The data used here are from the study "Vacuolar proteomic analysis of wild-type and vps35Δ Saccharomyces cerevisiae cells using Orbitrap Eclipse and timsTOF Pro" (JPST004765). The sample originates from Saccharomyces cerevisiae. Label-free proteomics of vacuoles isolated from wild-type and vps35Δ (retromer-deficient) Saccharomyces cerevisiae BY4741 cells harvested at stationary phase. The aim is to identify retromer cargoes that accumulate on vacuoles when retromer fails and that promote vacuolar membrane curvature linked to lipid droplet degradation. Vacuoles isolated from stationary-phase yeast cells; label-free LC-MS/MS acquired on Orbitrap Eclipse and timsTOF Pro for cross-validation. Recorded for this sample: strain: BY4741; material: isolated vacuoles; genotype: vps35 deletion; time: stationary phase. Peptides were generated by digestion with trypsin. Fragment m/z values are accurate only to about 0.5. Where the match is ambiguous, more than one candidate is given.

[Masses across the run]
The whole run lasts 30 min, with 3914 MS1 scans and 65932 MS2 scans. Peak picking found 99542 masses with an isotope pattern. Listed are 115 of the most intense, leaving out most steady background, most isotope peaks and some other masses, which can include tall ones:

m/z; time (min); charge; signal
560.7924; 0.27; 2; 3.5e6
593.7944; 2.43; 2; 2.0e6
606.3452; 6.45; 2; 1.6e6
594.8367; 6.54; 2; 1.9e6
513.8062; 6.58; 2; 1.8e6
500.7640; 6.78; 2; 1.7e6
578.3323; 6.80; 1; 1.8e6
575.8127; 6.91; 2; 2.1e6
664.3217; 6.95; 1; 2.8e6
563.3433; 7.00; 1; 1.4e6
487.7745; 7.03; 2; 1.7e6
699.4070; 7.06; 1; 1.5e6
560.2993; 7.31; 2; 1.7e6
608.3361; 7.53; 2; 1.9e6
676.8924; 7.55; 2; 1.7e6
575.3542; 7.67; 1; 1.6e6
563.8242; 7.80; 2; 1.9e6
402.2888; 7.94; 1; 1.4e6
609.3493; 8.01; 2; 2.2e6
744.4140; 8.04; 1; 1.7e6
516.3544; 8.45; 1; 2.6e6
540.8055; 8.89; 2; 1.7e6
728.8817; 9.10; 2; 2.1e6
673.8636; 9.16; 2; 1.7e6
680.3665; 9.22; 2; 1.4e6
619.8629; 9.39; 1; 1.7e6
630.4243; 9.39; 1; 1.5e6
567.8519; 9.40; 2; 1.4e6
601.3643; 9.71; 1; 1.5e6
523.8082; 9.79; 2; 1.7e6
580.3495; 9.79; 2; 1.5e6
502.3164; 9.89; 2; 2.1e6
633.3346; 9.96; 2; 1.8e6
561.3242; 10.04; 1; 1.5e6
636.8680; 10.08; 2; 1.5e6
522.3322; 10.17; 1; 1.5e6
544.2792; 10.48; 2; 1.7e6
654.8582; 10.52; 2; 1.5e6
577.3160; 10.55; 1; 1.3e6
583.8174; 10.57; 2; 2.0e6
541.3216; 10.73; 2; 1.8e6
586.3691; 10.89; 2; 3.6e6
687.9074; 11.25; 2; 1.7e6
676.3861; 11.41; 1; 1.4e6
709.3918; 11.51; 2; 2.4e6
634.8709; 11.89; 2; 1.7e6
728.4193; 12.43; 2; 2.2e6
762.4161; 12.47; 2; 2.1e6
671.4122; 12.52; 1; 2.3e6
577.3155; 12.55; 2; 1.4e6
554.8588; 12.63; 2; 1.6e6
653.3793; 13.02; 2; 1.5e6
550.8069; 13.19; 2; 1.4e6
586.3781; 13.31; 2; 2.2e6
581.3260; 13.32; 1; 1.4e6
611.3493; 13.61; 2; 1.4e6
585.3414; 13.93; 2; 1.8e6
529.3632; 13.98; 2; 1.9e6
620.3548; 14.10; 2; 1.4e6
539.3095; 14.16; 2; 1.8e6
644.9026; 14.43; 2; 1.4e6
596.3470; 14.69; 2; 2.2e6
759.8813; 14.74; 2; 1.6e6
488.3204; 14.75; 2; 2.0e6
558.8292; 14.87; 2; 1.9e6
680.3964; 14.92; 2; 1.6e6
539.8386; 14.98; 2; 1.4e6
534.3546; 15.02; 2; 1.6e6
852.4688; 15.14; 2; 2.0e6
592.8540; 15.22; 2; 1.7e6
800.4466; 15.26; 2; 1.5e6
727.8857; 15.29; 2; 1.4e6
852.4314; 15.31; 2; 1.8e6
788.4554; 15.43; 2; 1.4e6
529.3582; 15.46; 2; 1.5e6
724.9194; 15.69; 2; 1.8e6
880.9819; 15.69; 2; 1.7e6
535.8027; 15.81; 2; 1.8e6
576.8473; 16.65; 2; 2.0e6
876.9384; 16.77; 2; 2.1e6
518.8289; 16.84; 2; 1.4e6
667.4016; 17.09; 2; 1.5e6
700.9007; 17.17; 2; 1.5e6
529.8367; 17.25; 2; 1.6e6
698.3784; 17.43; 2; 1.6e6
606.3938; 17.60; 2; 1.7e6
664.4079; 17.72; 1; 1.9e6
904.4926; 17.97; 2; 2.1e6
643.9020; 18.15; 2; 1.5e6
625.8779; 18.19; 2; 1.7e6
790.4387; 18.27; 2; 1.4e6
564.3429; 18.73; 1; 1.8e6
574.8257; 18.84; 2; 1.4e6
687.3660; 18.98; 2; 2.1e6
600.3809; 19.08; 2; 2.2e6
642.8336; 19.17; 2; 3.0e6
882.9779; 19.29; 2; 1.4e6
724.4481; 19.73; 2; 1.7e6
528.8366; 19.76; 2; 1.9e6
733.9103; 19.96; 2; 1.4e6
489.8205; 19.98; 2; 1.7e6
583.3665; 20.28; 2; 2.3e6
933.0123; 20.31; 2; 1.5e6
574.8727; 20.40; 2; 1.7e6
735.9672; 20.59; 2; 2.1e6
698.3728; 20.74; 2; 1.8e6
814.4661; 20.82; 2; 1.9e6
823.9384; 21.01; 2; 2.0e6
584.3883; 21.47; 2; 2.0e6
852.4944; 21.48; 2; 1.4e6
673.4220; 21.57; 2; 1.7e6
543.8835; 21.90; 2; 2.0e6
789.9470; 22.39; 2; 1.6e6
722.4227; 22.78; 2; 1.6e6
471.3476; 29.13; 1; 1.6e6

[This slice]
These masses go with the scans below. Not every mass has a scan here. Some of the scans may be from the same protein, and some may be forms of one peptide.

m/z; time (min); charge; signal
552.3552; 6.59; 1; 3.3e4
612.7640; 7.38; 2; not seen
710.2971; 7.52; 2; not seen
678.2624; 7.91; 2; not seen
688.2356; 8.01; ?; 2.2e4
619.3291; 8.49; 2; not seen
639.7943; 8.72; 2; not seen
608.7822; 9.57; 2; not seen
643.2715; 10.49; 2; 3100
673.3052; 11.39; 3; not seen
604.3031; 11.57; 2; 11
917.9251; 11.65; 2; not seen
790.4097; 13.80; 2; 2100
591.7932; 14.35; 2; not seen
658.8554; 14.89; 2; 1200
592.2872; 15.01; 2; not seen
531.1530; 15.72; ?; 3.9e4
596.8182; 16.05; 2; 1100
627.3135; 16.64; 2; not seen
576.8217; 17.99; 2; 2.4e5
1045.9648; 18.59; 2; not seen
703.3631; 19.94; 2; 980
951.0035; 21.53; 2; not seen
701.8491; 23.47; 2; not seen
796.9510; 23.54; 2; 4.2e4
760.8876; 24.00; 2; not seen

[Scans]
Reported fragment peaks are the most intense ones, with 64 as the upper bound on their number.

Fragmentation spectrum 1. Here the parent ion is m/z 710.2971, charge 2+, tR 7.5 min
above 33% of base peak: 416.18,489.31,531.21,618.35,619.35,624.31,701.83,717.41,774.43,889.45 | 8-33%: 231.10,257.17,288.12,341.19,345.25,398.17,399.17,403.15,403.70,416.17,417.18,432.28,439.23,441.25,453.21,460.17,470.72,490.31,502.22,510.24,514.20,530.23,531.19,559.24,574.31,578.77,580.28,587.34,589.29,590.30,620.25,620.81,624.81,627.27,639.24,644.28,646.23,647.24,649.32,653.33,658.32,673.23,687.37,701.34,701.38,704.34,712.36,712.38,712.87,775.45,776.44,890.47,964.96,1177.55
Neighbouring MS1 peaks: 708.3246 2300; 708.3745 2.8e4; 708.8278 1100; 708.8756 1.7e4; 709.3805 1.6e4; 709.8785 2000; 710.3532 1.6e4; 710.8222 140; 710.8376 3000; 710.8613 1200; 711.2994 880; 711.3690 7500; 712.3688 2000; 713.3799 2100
Rank 1: not identified

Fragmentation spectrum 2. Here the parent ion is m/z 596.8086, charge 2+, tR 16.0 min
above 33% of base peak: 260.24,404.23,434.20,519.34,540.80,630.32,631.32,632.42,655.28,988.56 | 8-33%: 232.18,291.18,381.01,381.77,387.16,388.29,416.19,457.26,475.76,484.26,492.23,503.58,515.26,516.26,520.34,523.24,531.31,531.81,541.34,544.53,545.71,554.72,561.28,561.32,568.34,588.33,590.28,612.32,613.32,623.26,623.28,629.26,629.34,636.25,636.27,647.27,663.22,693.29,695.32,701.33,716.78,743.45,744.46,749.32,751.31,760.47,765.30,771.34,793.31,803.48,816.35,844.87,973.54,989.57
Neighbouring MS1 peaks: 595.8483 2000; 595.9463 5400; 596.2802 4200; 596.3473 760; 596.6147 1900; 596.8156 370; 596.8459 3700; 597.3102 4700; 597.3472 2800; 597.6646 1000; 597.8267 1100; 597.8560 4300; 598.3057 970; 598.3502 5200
Rank 1: GFNNQIMQLK
Confidence: 0.99
Marked peaks: 260.24 y2 | 388.29 y3 | 519.34 y4 | 632.42 y5 | 760.47 y6 | 381.01 y6 2+ | 988.56 y8 | 568.34 y9 2+ | 561.28 b5 | 743.45 y6-NH3 | 416.19 b4-NH3 | 291.18 a3 | 520.34 y4 M+1 | 989.57 y8 M+1

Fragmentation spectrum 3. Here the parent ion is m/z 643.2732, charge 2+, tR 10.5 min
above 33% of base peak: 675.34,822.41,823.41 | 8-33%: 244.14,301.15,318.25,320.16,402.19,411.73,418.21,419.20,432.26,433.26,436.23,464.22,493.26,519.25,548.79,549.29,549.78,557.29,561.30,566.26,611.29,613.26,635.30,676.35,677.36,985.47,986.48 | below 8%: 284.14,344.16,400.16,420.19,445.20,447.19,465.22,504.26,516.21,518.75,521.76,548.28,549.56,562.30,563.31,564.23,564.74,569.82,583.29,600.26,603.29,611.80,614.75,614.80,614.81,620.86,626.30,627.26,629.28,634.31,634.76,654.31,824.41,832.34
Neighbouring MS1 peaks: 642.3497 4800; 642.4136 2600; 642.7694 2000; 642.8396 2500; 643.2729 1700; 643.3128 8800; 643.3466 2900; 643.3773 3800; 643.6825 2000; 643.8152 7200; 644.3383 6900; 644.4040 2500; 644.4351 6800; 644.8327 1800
Rank 1: GDQYFNEDAAR
Confidence: 0.99
Marked peaks: 432.26 y4 | 561.30 y5 | 675.34 y6 | 822.41 y7 | 411.73 y7 2+ | 985.47 y8 | 493.26 y8 2+ | 557.29 y9 2+ | 614.75 y10 2+ | 301.15 b3 | 464.22 b4 | 611.29 b5 | 284.14 b3-NH3 | 447.19 b4-NH3 | 436.23 a4 | 583.29 a5 | 634.31 precursor-H2O 2+ | 465.22 b4 M+1 | 562.30 y5 M+1 | 676.35 y6 M+1 | 823.41 y7 M+1 | 986.48 y8 M+1

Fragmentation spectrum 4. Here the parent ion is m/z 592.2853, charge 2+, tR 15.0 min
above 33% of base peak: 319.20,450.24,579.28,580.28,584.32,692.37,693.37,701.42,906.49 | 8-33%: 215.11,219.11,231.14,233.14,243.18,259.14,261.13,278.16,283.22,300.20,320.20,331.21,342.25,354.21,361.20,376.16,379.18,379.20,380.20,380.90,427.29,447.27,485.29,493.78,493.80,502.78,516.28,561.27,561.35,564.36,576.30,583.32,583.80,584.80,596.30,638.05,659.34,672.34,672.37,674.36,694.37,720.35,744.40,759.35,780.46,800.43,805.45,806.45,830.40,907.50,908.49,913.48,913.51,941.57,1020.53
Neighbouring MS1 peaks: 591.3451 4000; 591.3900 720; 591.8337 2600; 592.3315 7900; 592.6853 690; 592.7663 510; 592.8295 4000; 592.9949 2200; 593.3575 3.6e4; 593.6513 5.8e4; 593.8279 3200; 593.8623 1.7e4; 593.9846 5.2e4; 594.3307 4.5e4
Rank 1: YNTLIEMN(+0.98)GK
Confidence: 0.95
Marked peaks: 319.20 y3 | 450.24 y4 | 579.28 y5 | 692.37 y6 | 805.45 y7 | 906.49 y8 | 1020.53 y9 | 278.16 b2 | 379.20 b3 | 561.27 y5-H2O | 674.36 y6-H2O | 261.13 b2-NH3 | 361.20 b3-H2O | 583.32 precursor-H2O 2+ | 693.37 y6 M+1 | 806.45 y7 M+1 | 907.50 y8 M+1

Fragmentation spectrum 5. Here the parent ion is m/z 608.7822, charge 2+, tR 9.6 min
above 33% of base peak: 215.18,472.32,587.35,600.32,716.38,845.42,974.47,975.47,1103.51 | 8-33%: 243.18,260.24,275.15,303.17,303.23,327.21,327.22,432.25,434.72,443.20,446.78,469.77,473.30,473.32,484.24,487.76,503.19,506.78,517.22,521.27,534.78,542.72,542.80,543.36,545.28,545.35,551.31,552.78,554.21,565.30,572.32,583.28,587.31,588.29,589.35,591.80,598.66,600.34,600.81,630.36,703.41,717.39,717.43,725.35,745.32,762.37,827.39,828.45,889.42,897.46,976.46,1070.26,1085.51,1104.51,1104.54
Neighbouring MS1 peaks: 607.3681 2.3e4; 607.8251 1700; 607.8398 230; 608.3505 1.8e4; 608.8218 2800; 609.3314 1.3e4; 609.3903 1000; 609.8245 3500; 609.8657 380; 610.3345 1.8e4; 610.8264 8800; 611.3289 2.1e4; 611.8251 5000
Rank 1: IEEEEDPDLK
Confidence: 0.99
Marked peaks: 260.24 y2 | 472.32 y4 | 587.35 y5 | 716.38 y6 | 845.42 y7 | 974.47 y8 | 487.76 y8 2+ | 1103.51 y9 | 243.18 b2 | 630.36 b5 | 745.32 b6 | 827.39 y7-H2O | 1085.51 y9-H2O | 215.18 a2 | 588.29 y5 M+1 | 717.39 y6 M+1 | 1104.51 y9 M+1

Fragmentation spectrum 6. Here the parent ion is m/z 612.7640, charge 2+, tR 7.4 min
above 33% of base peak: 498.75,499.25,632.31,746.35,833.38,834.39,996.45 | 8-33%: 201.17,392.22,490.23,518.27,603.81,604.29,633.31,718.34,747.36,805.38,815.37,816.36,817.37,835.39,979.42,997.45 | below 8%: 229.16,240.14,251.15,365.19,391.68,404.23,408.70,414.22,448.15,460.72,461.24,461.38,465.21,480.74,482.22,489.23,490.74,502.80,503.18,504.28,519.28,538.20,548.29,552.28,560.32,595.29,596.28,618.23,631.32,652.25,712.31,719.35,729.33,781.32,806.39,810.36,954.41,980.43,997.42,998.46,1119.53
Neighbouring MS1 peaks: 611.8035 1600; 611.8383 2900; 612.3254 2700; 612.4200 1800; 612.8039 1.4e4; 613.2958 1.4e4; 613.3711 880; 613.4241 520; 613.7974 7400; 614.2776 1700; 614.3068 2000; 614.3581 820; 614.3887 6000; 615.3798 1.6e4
Rank 1: DIYSNNNNDR
Confidence: 0.99
Marked peaks: 404.23 y3 | 518.27 y4 | 632.31 y5 | 746.35 y6 | 833.38 y7 | 996.45 y8 | 498.75 y8 2+ | 229.16 b2 | 392.22 b3 | 729.33 y6-NH3 | 815.37 y7-H2O | 816.36 y7-NH3 | 979.42 y8-NH3 | 461.24 b4-H2O | 201.17 a2 | 603.81 precursor-H2O 2+ | 519.28 y4 M+1 | 633.31 y5 M+1 | 747.36 y6 M+1 | 834.39 y7 M+1 | 980.43 y8-NH3 M+1 | 997.42 y8 M+1

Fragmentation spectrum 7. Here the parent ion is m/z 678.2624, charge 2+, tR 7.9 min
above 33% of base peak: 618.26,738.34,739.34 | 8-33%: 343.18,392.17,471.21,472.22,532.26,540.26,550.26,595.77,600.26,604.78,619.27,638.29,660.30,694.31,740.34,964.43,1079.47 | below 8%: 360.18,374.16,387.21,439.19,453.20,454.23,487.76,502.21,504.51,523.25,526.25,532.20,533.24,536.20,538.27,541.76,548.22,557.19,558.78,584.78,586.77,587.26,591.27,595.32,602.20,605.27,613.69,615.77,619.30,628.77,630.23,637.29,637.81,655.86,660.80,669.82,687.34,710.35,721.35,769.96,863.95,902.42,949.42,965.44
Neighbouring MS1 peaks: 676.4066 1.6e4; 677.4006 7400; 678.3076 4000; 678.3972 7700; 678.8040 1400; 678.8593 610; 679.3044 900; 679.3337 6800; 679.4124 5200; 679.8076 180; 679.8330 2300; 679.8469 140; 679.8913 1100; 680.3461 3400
Rank 1: DRDYSTPEDEE
Confidence: 0.99
Marked peaks: 392.17 y3 | 618.26 y5 | 387.21 b3 | 550.26 b4 | 637.29 b5 | 738.34 b6 | 964.43 b8 | 1079.47 b9 | 540.26 b9 2+ | 604.78 b10 2+ | 374.16 y3-H2O | 600.26 y5-H2O | 532.26 b4-H2O | 721.35 b6-NH3 | 710.35 a6 | 739.34 b6 M+1 | 965.44 b8 M+1

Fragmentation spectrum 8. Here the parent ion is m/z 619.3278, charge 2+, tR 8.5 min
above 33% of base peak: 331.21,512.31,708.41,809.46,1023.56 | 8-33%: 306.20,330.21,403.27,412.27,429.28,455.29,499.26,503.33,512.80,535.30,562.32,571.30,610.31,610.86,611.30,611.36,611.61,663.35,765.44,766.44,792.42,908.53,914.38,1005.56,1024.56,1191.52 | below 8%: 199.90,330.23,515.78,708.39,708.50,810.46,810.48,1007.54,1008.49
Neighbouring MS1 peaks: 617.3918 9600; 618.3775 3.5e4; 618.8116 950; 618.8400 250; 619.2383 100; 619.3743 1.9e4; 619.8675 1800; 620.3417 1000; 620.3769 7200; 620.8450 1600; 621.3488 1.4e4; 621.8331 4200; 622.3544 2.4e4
Rank 1: TIDVTPHAQQK
Confidence: 0.99
Marked peaks: 403.27 y3 | 611.36 y5 | 306.20 y5 2+ | 708.41 y6 | 809.46 y7 | 908.53 y8 | 1023.56 y9 | 330.21 b3 | 429.28 b4 | 792.42 y7-NH3 | 1005.56 y9-H2O | 503.33 y9-H2O 2+ | 412.27 b4-NH3 | 512.31 y9 2+ or b5-H2O | 610.31 precursor-H2O 2+ | 810.46 y7 M+1 | 1024.56 y9 M+1

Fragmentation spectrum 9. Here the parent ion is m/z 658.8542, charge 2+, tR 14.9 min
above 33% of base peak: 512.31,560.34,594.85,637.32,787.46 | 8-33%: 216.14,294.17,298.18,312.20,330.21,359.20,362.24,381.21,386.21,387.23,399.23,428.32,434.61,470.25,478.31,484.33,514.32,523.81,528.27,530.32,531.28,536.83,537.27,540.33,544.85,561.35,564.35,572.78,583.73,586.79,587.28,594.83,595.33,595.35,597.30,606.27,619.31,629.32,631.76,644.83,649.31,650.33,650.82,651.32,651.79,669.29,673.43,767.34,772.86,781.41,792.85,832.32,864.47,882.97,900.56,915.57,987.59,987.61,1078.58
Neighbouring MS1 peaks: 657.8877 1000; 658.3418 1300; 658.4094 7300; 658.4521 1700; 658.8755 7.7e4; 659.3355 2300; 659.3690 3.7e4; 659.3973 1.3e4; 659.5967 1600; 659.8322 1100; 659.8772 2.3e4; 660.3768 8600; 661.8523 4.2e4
Rank 1: LDTSINLPTNTK
Confidence: 0.99
Marked peaks: 362.24 y3 | 560.34 y5 | 673.43 y6 | 787.46 y7 | 900.56 y8 | 987.59 y9 | 544.85 y10 2+ | 330.21 b3 | 530.32 b5 | 312.20 b3-H2O | 399.23 b4-H2O | 512.31 b5-H2O | 561.35 y5 M+1

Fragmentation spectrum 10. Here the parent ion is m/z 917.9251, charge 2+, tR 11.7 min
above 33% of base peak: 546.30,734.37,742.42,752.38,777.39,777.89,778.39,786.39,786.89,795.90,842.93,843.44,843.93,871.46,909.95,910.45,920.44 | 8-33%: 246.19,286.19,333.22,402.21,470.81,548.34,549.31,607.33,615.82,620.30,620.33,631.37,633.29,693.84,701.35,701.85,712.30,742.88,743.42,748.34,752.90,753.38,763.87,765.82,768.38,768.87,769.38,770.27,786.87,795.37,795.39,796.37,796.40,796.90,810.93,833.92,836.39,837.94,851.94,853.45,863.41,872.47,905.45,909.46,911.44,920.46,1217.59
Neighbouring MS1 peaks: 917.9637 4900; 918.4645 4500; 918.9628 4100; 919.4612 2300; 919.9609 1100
Rank 1: ERPYPVETENGETSIN
Confidence: 0.99
Marked peaks: 246.19 y2 | 333.22 y3 | 620.33 y6 | 734.37 y7 | 863.41 y8 | 286.19 b2 | 546.30 b4 | 742.42 b6 | 871.46 b7 | 843.44 a7 | 853.45 b7-H2O or y15 2+ | 872.47 b7 M+1

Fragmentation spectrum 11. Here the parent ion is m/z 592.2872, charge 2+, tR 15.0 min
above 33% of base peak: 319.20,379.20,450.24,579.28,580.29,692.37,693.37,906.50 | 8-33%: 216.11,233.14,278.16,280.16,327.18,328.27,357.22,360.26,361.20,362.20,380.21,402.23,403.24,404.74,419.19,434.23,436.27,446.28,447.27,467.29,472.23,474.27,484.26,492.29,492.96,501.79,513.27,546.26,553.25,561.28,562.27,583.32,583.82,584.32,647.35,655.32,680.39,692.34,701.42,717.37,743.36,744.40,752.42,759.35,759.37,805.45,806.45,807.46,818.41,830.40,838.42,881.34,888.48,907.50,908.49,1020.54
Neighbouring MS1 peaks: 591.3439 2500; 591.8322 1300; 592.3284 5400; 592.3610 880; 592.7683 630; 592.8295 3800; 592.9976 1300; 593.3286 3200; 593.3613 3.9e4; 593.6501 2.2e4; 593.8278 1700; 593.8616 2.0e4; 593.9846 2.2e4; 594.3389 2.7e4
Same precursor as scan 4 and at about the same time. Recurring here: that scan's b3, y3, y4, y5, y6, y7, y8 and y9.
Rank 1: YNTLIEMN(+0.98)GK
Confidence: 0.95
Marked peaks: 319.20 y3 | 450.24 y4 | 579.28 y5 | 692.37 y6 | 805.45 y7 | 906.50 y8 | 1020.54 y9 | 278.16 b2 | 379.20 b3 | 492.29 b4 | 561.28 y5-H2O | 888.48 y8-H2O | 361.20 b3-H2O | 474.27 b4-H2O | 717.37 b6-NH3 | 583.32 precursor-H2O 2+ | 580.29 y5 M+1 | 693.37 y6 M+1 | 907.50 y8 M+1

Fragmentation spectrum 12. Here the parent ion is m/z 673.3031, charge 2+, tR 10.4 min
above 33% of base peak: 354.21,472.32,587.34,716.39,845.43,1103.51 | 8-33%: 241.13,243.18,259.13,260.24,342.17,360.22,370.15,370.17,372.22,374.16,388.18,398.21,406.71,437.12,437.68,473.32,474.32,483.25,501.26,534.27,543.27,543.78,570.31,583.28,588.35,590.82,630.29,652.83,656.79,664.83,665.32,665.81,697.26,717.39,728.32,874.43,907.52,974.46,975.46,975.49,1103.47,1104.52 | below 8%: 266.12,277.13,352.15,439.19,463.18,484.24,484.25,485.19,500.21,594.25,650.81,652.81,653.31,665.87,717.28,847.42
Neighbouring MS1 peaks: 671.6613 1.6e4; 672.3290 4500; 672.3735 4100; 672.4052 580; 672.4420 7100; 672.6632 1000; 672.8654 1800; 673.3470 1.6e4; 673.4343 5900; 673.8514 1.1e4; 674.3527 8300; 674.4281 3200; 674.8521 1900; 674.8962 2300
Relative to scan 5, this peptide measures about 129.04 Da heavier. The peaks in common include that scan's y2, y4, y5, y6, y7, y8 and y9. Moved by the same mass: scan 5's b2 to 372.22 (b3 here), b6 to 874.43 (b7 here).
Rank 1: EIEEEEDPDLK
Confidence: 0.99
Marked peaks: 260.24 y2 | 472.32 y4 | 587.34 y5 | 716.39 y6 | 845.43 y7 | 974.46 y8 | 1103.51 y9 | 243.18 b2 | 372.22 b3 | 501.26 b4 | 630.29 b5 | 874.43 b7 | 570.31 y5-NH3 | 354.21 b3-H2O | 483.25 b4-H2O | 473.32 y4 M+1 | 717.28 y6 M+1 | 975.46 y8 M+1 | 1104.52 y9 M+1

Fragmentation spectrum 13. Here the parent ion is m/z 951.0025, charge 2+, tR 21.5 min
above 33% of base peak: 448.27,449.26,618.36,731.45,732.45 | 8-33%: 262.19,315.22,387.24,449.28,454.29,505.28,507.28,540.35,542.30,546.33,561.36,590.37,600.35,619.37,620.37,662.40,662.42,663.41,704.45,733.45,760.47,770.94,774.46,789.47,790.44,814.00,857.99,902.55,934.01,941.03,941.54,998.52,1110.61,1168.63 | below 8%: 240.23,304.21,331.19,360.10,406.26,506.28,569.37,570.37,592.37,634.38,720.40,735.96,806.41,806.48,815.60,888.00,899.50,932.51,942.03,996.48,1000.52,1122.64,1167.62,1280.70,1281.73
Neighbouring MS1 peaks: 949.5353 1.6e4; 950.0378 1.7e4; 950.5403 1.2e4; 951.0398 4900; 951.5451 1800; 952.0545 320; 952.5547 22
Rank 1: none found

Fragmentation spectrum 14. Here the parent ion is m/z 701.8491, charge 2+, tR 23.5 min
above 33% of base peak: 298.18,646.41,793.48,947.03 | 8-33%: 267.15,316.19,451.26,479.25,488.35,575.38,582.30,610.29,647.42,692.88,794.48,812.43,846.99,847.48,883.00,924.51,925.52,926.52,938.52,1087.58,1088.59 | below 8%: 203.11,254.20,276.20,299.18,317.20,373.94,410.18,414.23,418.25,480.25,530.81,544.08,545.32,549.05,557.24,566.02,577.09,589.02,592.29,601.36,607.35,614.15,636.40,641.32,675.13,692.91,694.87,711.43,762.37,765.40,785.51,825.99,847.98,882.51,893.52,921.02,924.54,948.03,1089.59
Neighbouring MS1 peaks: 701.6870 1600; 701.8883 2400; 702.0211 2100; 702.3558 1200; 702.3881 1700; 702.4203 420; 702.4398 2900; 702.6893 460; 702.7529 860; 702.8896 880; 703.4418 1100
Rank 1: DSIYMFASLVEK
Confidence: 0.99
Marked peaks: 276.20 y2 | 488.35 y4 | 575.38 y5 | 646.41 y6 | 793.48 y7 | 924.51 y8 | 1087.58 y9 | 203.11 b2 | 316.19 b3 | 479.25 b4 | 610.29 b5 | 298.18 b3-H2O | 592.29 b5-H2O | 451.26 a4 | 582.30 a5 | 692.88 precursor-H2O 2+ | 480.25 b4 M+1 | 647.42 y6 M+1 | 794.48 y7 M+1 | 1088.59 y9 M+1

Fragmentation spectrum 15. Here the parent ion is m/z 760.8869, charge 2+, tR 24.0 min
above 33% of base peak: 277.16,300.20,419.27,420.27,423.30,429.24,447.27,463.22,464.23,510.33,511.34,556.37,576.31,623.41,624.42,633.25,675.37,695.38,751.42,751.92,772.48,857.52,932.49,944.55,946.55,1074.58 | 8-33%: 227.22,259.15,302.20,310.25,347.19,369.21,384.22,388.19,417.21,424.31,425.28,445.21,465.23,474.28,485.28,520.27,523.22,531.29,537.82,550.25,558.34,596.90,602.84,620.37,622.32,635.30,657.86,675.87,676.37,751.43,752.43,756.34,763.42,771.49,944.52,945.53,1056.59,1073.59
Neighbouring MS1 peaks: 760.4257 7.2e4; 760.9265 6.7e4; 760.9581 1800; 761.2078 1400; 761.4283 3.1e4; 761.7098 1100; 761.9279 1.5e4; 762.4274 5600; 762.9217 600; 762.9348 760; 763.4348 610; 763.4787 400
Rank 1: unassigned

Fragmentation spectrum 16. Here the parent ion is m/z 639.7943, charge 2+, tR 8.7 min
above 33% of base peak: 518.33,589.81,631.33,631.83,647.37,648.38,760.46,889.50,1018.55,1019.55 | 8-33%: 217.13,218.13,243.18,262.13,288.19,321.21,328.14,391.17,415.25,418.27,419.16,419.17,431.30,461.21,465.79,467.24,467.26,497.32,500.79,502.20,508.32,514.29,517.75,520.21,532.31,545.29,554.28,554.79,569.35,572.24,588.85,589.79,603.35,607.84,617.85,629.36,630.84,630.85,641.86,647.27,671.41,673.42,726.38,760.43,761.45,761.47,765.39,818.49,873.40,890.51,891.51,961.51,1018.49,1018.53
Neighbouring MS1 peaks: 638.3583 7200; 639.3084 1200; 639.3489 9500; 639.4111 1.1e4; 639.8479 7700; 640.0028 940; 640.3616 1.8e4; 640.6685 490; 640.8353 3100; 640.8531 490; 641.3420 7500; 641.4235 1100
Rank 1: ESGVEEEEELK selected as M+1
Confidence: 0.90
Marked peaks: 518.33 y4 | 647.37 y5 | 217.13 b2 | 502.20 b5 | 631.33 b6 | 760.46 b7 | 889.50 b8 | 1018.55 b9 | 243.18 y2-NH3 | 629.36 y5-H2O | 648.38 y5 M+1 | 761.45 b7 M+1 | 890.51 b8 M+1

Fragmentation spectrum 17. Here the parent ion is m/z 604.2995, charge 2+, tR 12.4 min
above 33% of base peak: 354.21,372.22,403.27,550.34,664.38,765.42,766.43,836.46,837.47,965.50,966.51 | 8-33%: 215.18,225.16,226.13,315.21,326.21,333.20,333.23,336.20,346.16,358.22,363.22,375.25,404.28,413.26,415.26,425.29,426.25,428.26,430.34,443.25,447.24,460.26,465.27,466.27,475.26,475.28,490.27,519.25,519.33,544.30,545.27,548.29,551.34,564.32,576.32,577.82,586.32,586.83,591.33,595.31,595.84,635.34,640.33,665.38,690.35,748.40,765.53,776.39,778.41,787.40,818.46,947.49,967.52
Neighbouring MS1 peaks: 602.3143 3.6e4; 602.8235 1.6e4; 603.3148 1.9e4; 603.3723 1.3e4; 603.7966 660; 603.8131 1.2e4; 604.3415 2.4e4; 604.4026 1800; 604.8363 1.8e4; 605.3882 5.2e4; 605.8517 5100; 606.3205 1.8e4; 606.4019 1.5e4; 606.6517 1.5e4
Rank 1: ELEATNFANAK
Confidence: 0.99
Marked peaks: 403.27 y4 | 550.34 y5 | 664.38 y6 | 765.42 y7 | 836.46 y8 | 965.50 y9 | 372.22 b3 | 443.25 b4 | 544.30 b5 | 315.21 y3-NH3 | 748.40 y7-NH3 | 818.46 y8-H2O | 947.49 y9-H2O | 225.16 b2-H2O | 354.21 b3-H2O | 425.29 b4-H2O | 640.33 b6-H2O | 787.40 b7-H2O | 215.18 a2 | 415.26 a4 | 595.31 precursor-H2O 2+ | 404.28 y4 M+1 | 551.34 y5 M+1 | 966.51 y9 M+1

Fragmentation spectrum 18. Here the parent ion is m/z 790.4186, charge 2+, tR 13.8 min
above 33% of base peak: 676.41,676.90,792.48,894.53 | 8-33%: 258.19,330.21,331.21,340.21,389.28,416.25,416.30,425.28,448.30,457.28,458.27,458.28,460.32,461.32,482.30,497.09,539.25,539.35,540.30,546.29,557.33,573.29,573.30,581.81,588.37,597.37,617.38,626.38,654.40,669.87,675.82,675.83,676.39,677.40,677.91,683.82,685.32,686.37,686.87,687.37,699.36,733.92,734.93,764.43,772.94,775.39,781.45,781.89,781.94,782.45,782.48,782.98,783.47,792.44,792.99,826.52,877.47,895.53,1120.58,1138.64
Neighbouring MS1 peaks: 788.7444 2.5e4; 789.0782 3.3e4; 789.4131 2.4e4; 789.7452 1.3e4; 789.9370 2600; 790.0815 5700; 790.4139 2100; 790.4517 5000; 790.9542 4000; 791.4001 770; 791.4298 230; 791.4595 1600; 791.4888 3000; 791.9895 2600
Rank 1: LDTLNEPSAHLIEK
Confidence: 0.99
Marked peaks: 389.28 y3 | 894.53 y8 | 676.41 y12 2+ | 733.92 y13 2+ | 330.21 b3 | 557.33 b5 | 686.37 b6 | 258.19 y2-H2O | 877.47 y8-NH3 | 1120.58 y10-NH3 | 425.28 b4-H2O | 539.35 b5-H2O | 540.30 b5-NH3 | 781.89 precursor-H2O 2+ | 895.53 y8 M+1

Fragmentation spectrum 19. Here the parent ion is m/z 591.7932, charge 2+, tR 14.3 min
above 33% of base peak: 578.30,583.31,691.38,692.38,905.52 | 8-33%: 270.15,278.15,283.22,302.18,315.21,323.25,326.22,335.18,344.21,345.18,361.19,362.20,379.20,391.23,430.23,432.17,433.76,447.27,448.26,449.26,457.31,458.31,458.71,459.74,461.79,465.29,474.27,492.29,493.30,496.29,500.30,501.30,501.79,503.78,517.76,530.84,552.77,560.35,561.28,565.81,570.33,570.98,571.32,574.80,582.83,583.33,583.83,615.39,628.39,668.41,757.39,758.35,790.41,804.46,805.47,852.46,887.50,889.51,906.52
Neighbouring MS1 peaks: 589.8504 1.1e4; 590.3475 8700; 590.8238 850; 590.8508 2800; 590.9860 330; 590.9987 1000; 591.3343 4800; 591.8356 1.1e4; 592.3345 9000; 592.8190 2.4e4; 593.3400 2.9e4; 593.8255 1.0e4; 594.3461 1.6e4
Relative to scan 11, the neutral mass is about 0.99 Da lighter. Shared peaks include scan 11's b2, b3 and b4.
Rank 1: YNTLIEMNGK
Confidence: 0.99
Marked peaks: 449.26 y4 | 578.30 y5 | 691.38 y6 | 804.46 y7 | 905.52 y8 | 278.15 b2 | 379.20 b3 | 492.29 b4 | 561.28 y5-NH3 | 887.50 y8-H2O | 361.19 b3-H2O | 474.27 b4-H2O | 582.83 precursor-H2O 2+ | 692.38 y6 M+1

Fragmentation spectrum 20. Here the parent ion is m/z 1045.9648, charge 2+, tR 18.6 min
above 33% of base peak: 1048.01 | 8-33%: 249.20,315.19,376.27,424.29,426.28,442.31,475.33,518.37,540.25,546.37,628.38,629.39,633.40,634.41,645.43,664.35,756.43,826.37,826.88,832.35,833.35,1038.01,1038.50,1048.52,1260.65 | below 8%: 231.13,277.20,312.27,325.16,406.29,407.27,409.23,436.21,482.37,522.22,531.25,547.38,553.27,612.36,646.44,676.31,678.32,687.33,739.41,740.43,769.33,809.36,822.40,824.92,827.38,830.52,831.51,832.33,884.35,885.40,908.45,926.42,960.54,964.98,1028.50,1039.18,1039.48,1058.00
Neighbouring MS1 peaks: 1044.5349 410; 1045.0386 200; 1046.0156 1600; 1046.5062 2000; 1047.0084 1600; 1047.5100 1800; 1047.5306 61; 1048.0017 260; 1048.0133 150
Rank 1: YFNDYEPSDPETPIEFK
Confidence: 0.90
Marked peaks: 633.40 y5 | 960.54 y8 | 540.25 b4 | 832.35 b6 | 277.20 y2-NH3 | 406.29 y3-NH3 | 518.37 y4-H2O | 522.22 b4-H2O

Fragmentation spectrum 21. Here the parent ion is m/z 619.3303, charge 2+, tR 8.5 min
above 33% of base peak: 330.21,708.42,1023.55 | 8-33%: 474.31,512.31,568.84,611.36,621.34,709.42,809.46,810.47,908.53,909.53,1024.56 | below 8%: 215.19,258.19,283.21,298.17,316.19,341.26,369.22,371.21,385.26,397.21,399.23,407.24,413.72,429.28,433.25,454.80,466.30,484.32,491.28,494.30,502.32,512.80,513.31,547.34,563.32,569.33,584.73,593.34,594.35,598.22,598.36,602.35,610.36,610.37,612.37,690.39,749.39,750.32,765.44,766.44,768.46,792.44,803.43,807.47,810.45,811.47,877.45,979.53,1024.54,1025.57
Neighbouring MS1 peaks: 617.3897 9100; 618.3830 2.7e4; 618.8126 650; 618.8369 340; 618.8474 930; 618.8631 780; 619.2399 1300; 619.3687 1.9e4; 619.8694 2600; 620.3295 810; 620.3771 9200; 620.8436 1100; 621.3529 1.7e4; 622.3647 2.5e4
Same precursor as scan 8 and at about the same time. The peaks in common include that scan's b3, b4, y5, y6, y7, y8 and y9.
Rank 1: TIDVTPHAQQK
Confidence: 0.99
Marked peaks: 474.31 y4 | 611.36 y5 | 708.42 y6 | 809.46 y7 | 908.53 y8 | 454.80 y8 2+ | 1023.55 y9 | 568.84 y10 2+ | 215.19 b2 | 330.21 b3 | 429.28 b4 | 258.19 y2-NH3 | 385.26 y3-H2O | 593.34 y5-H2O | 690.39 y6-H2O | 792.44 y7-NH3 | 502.32 a5 | 807.47 a8 | 512.31 b5-H2O or y9 2+ | 612.37 y5 M+1 | 709.42 y6 M+1 | 810.45 y7 M+1 | 909.53 y8 M+1 | 1024.54 y9 M+1

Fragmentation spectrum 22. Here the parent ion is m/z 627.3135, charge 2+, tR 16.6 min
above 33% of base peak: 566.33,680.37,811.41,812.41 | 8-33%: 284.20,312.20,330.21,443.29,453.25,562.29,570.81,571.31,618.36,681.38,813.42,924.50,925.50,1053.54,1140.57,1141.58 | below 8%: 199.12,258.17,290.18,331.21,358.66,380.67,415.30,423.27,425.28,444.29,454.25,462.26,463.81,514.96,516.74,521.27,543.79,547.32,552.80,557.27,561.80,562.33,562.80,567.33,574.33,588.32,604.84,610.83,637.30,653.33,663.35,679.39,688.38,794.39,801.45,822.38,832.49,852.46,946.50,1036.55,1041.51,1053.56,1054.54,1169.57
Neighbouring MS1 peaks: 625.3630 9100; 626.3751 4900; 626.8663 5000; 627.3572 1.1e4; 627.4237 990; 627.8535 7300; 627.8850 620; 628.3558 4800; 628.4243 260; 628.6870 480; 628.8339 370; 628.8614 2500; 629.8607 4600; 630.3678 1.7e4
Rank 1: ISEIMNIYDR
Confidence: 0.99
Marked peaks: 290.18 y2 | 453.25 y3 | 566.33 y4 | 680.37 y5 | 811.41 y6 | 924.50 y7 | 1053.54 y8 | 1140.57 y9 | 570.81 y9 2+ | 330.21 b3 | 443.29 b4 | 574.33 b5 | 688.38 b6 | 801.45 b7 | 663.35 y5-NH3 | 794.39 y6-NH3 | 1036.55 y8-NH3 | 312.20 b3-H2O | 425.28 b4-H2O | 946.50 b8-H2O | 415.30 a4 | 618.36 precursor-H2O 2+ | 444.29 b4 M+1 | 454.25 y3 M+1 | 567.33 y4 M+1 | 681.38 y5 M+1 | 812.41 y6 M+1 | 925.50 y7 M+1

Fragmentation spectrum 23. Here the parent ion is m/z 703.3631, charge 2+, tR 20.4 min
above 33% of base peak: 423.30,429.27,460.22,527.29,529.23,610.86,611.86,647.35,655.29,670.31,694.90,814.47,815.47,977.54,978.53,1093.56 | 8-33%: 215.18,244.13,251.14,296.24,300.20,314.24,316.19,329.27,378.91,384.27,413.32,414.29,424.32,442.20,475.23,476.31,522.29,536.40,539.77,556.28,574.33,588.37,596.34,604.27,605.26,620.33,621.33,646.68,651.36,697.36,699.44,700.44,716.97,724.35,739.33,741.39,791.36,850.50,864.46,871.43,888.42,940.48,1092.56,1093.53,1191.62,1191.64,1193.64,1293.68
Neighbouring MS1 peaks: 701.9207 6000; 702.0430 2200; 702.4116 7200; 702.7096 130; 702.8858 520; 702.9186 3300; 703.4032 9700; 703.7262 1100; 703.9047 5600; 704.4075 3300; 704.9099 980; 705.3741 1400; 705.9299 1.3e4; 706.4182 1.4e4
Rank 1: LTVDYDYLLYK
Confidence: 0.99
Marked peaks: 423.30 y3 | 536.40 y4 | 699.44 y5 | 814.47 y6 | 977.54 y7 | 1092.56 y8 | 1191.62 y9 | 596.34 y9 2+ | 215.18 b2 | 314.24 b3 | 429.27 b4 | 296.24 b3-H2O | 574.33 b5-H2O | 815.47 y6 M+1 | 978.53 y7 M+1 | 1093.53 y8 M+1

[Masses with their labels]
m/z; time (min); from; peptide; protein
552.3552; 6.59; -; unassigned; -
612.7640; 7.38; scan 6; DIYSNNNNDR; RSC6
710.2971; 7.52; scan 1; unassigned; -
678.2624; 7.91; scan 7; DRDYSTPEDEE; VPS27
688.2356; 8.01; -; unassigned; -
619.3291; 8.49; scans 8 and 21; TIDVTPHAQQK; VPS27
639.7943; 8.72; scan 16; ESGVEEEEELK selected as M+1; SNF2
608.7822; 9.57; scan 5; IEEEEDPDLK; VPS27
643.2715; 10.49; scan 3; GDQYFNEDAAR; RSC6
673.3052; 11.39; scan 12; EIEEEEDPDLK; VPS27
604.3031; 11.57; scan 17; ELEATNFANAK; STB3
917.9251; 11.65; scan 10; ERPYPVETENGETSIN; VPS27
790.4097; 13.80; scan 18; LDTLNEPSAHLIEK; MST28 (or a close relative)
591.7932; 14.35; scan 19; YNTLIEMNGK; VPS27
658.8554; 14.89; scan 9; LDTSINLPTNTK; RSC6
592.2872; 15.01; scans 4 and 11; YNTLIEMN(+0.98)GK; VPS27
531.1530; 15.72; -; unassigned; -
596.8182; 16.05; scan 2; GFNNQIMQLK; SNF2
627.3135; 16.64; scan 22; ISEIMNIYDR; VPS27
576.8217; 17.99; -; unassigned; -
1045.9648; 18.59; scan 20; YFNDYEPSDPETPIEFK; SPC97
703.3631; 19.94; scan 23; LTVDYDYLLYK; CNL1 (or a close relative)
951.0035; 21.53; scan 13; unassigned; -
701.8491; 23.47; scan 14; DSIYMFASLVEK; VPS27
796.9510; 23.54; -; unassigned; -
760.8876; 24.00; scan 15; unassigned; -

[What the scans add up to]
- Scans 2 and 16: 2 peptides of Transcription regulatory protein SNF2 (SNF2, P22082). These scans cover residues 1047-1056 and 1269-1279 of its 1703 residues.
- Scans 3, 6 and 9: 3 peptides of Chromatin structure-remodeling complex protein RSC6 (RSC6, P25632). These scans cover residues 52-63, 446-456 and 459-468 of its 483 residues.
- Scans 4, 5, 7, 8, 10, 11, 12, 14, 19, 21 and 22: 8 peptides of Vacuolar protein sorting-associated protein 27 (VPS27, P40343). These scans cover residues 250-260, 297-307, 356-367, 407-426, 505-515 and 554-569 of its 622 residues.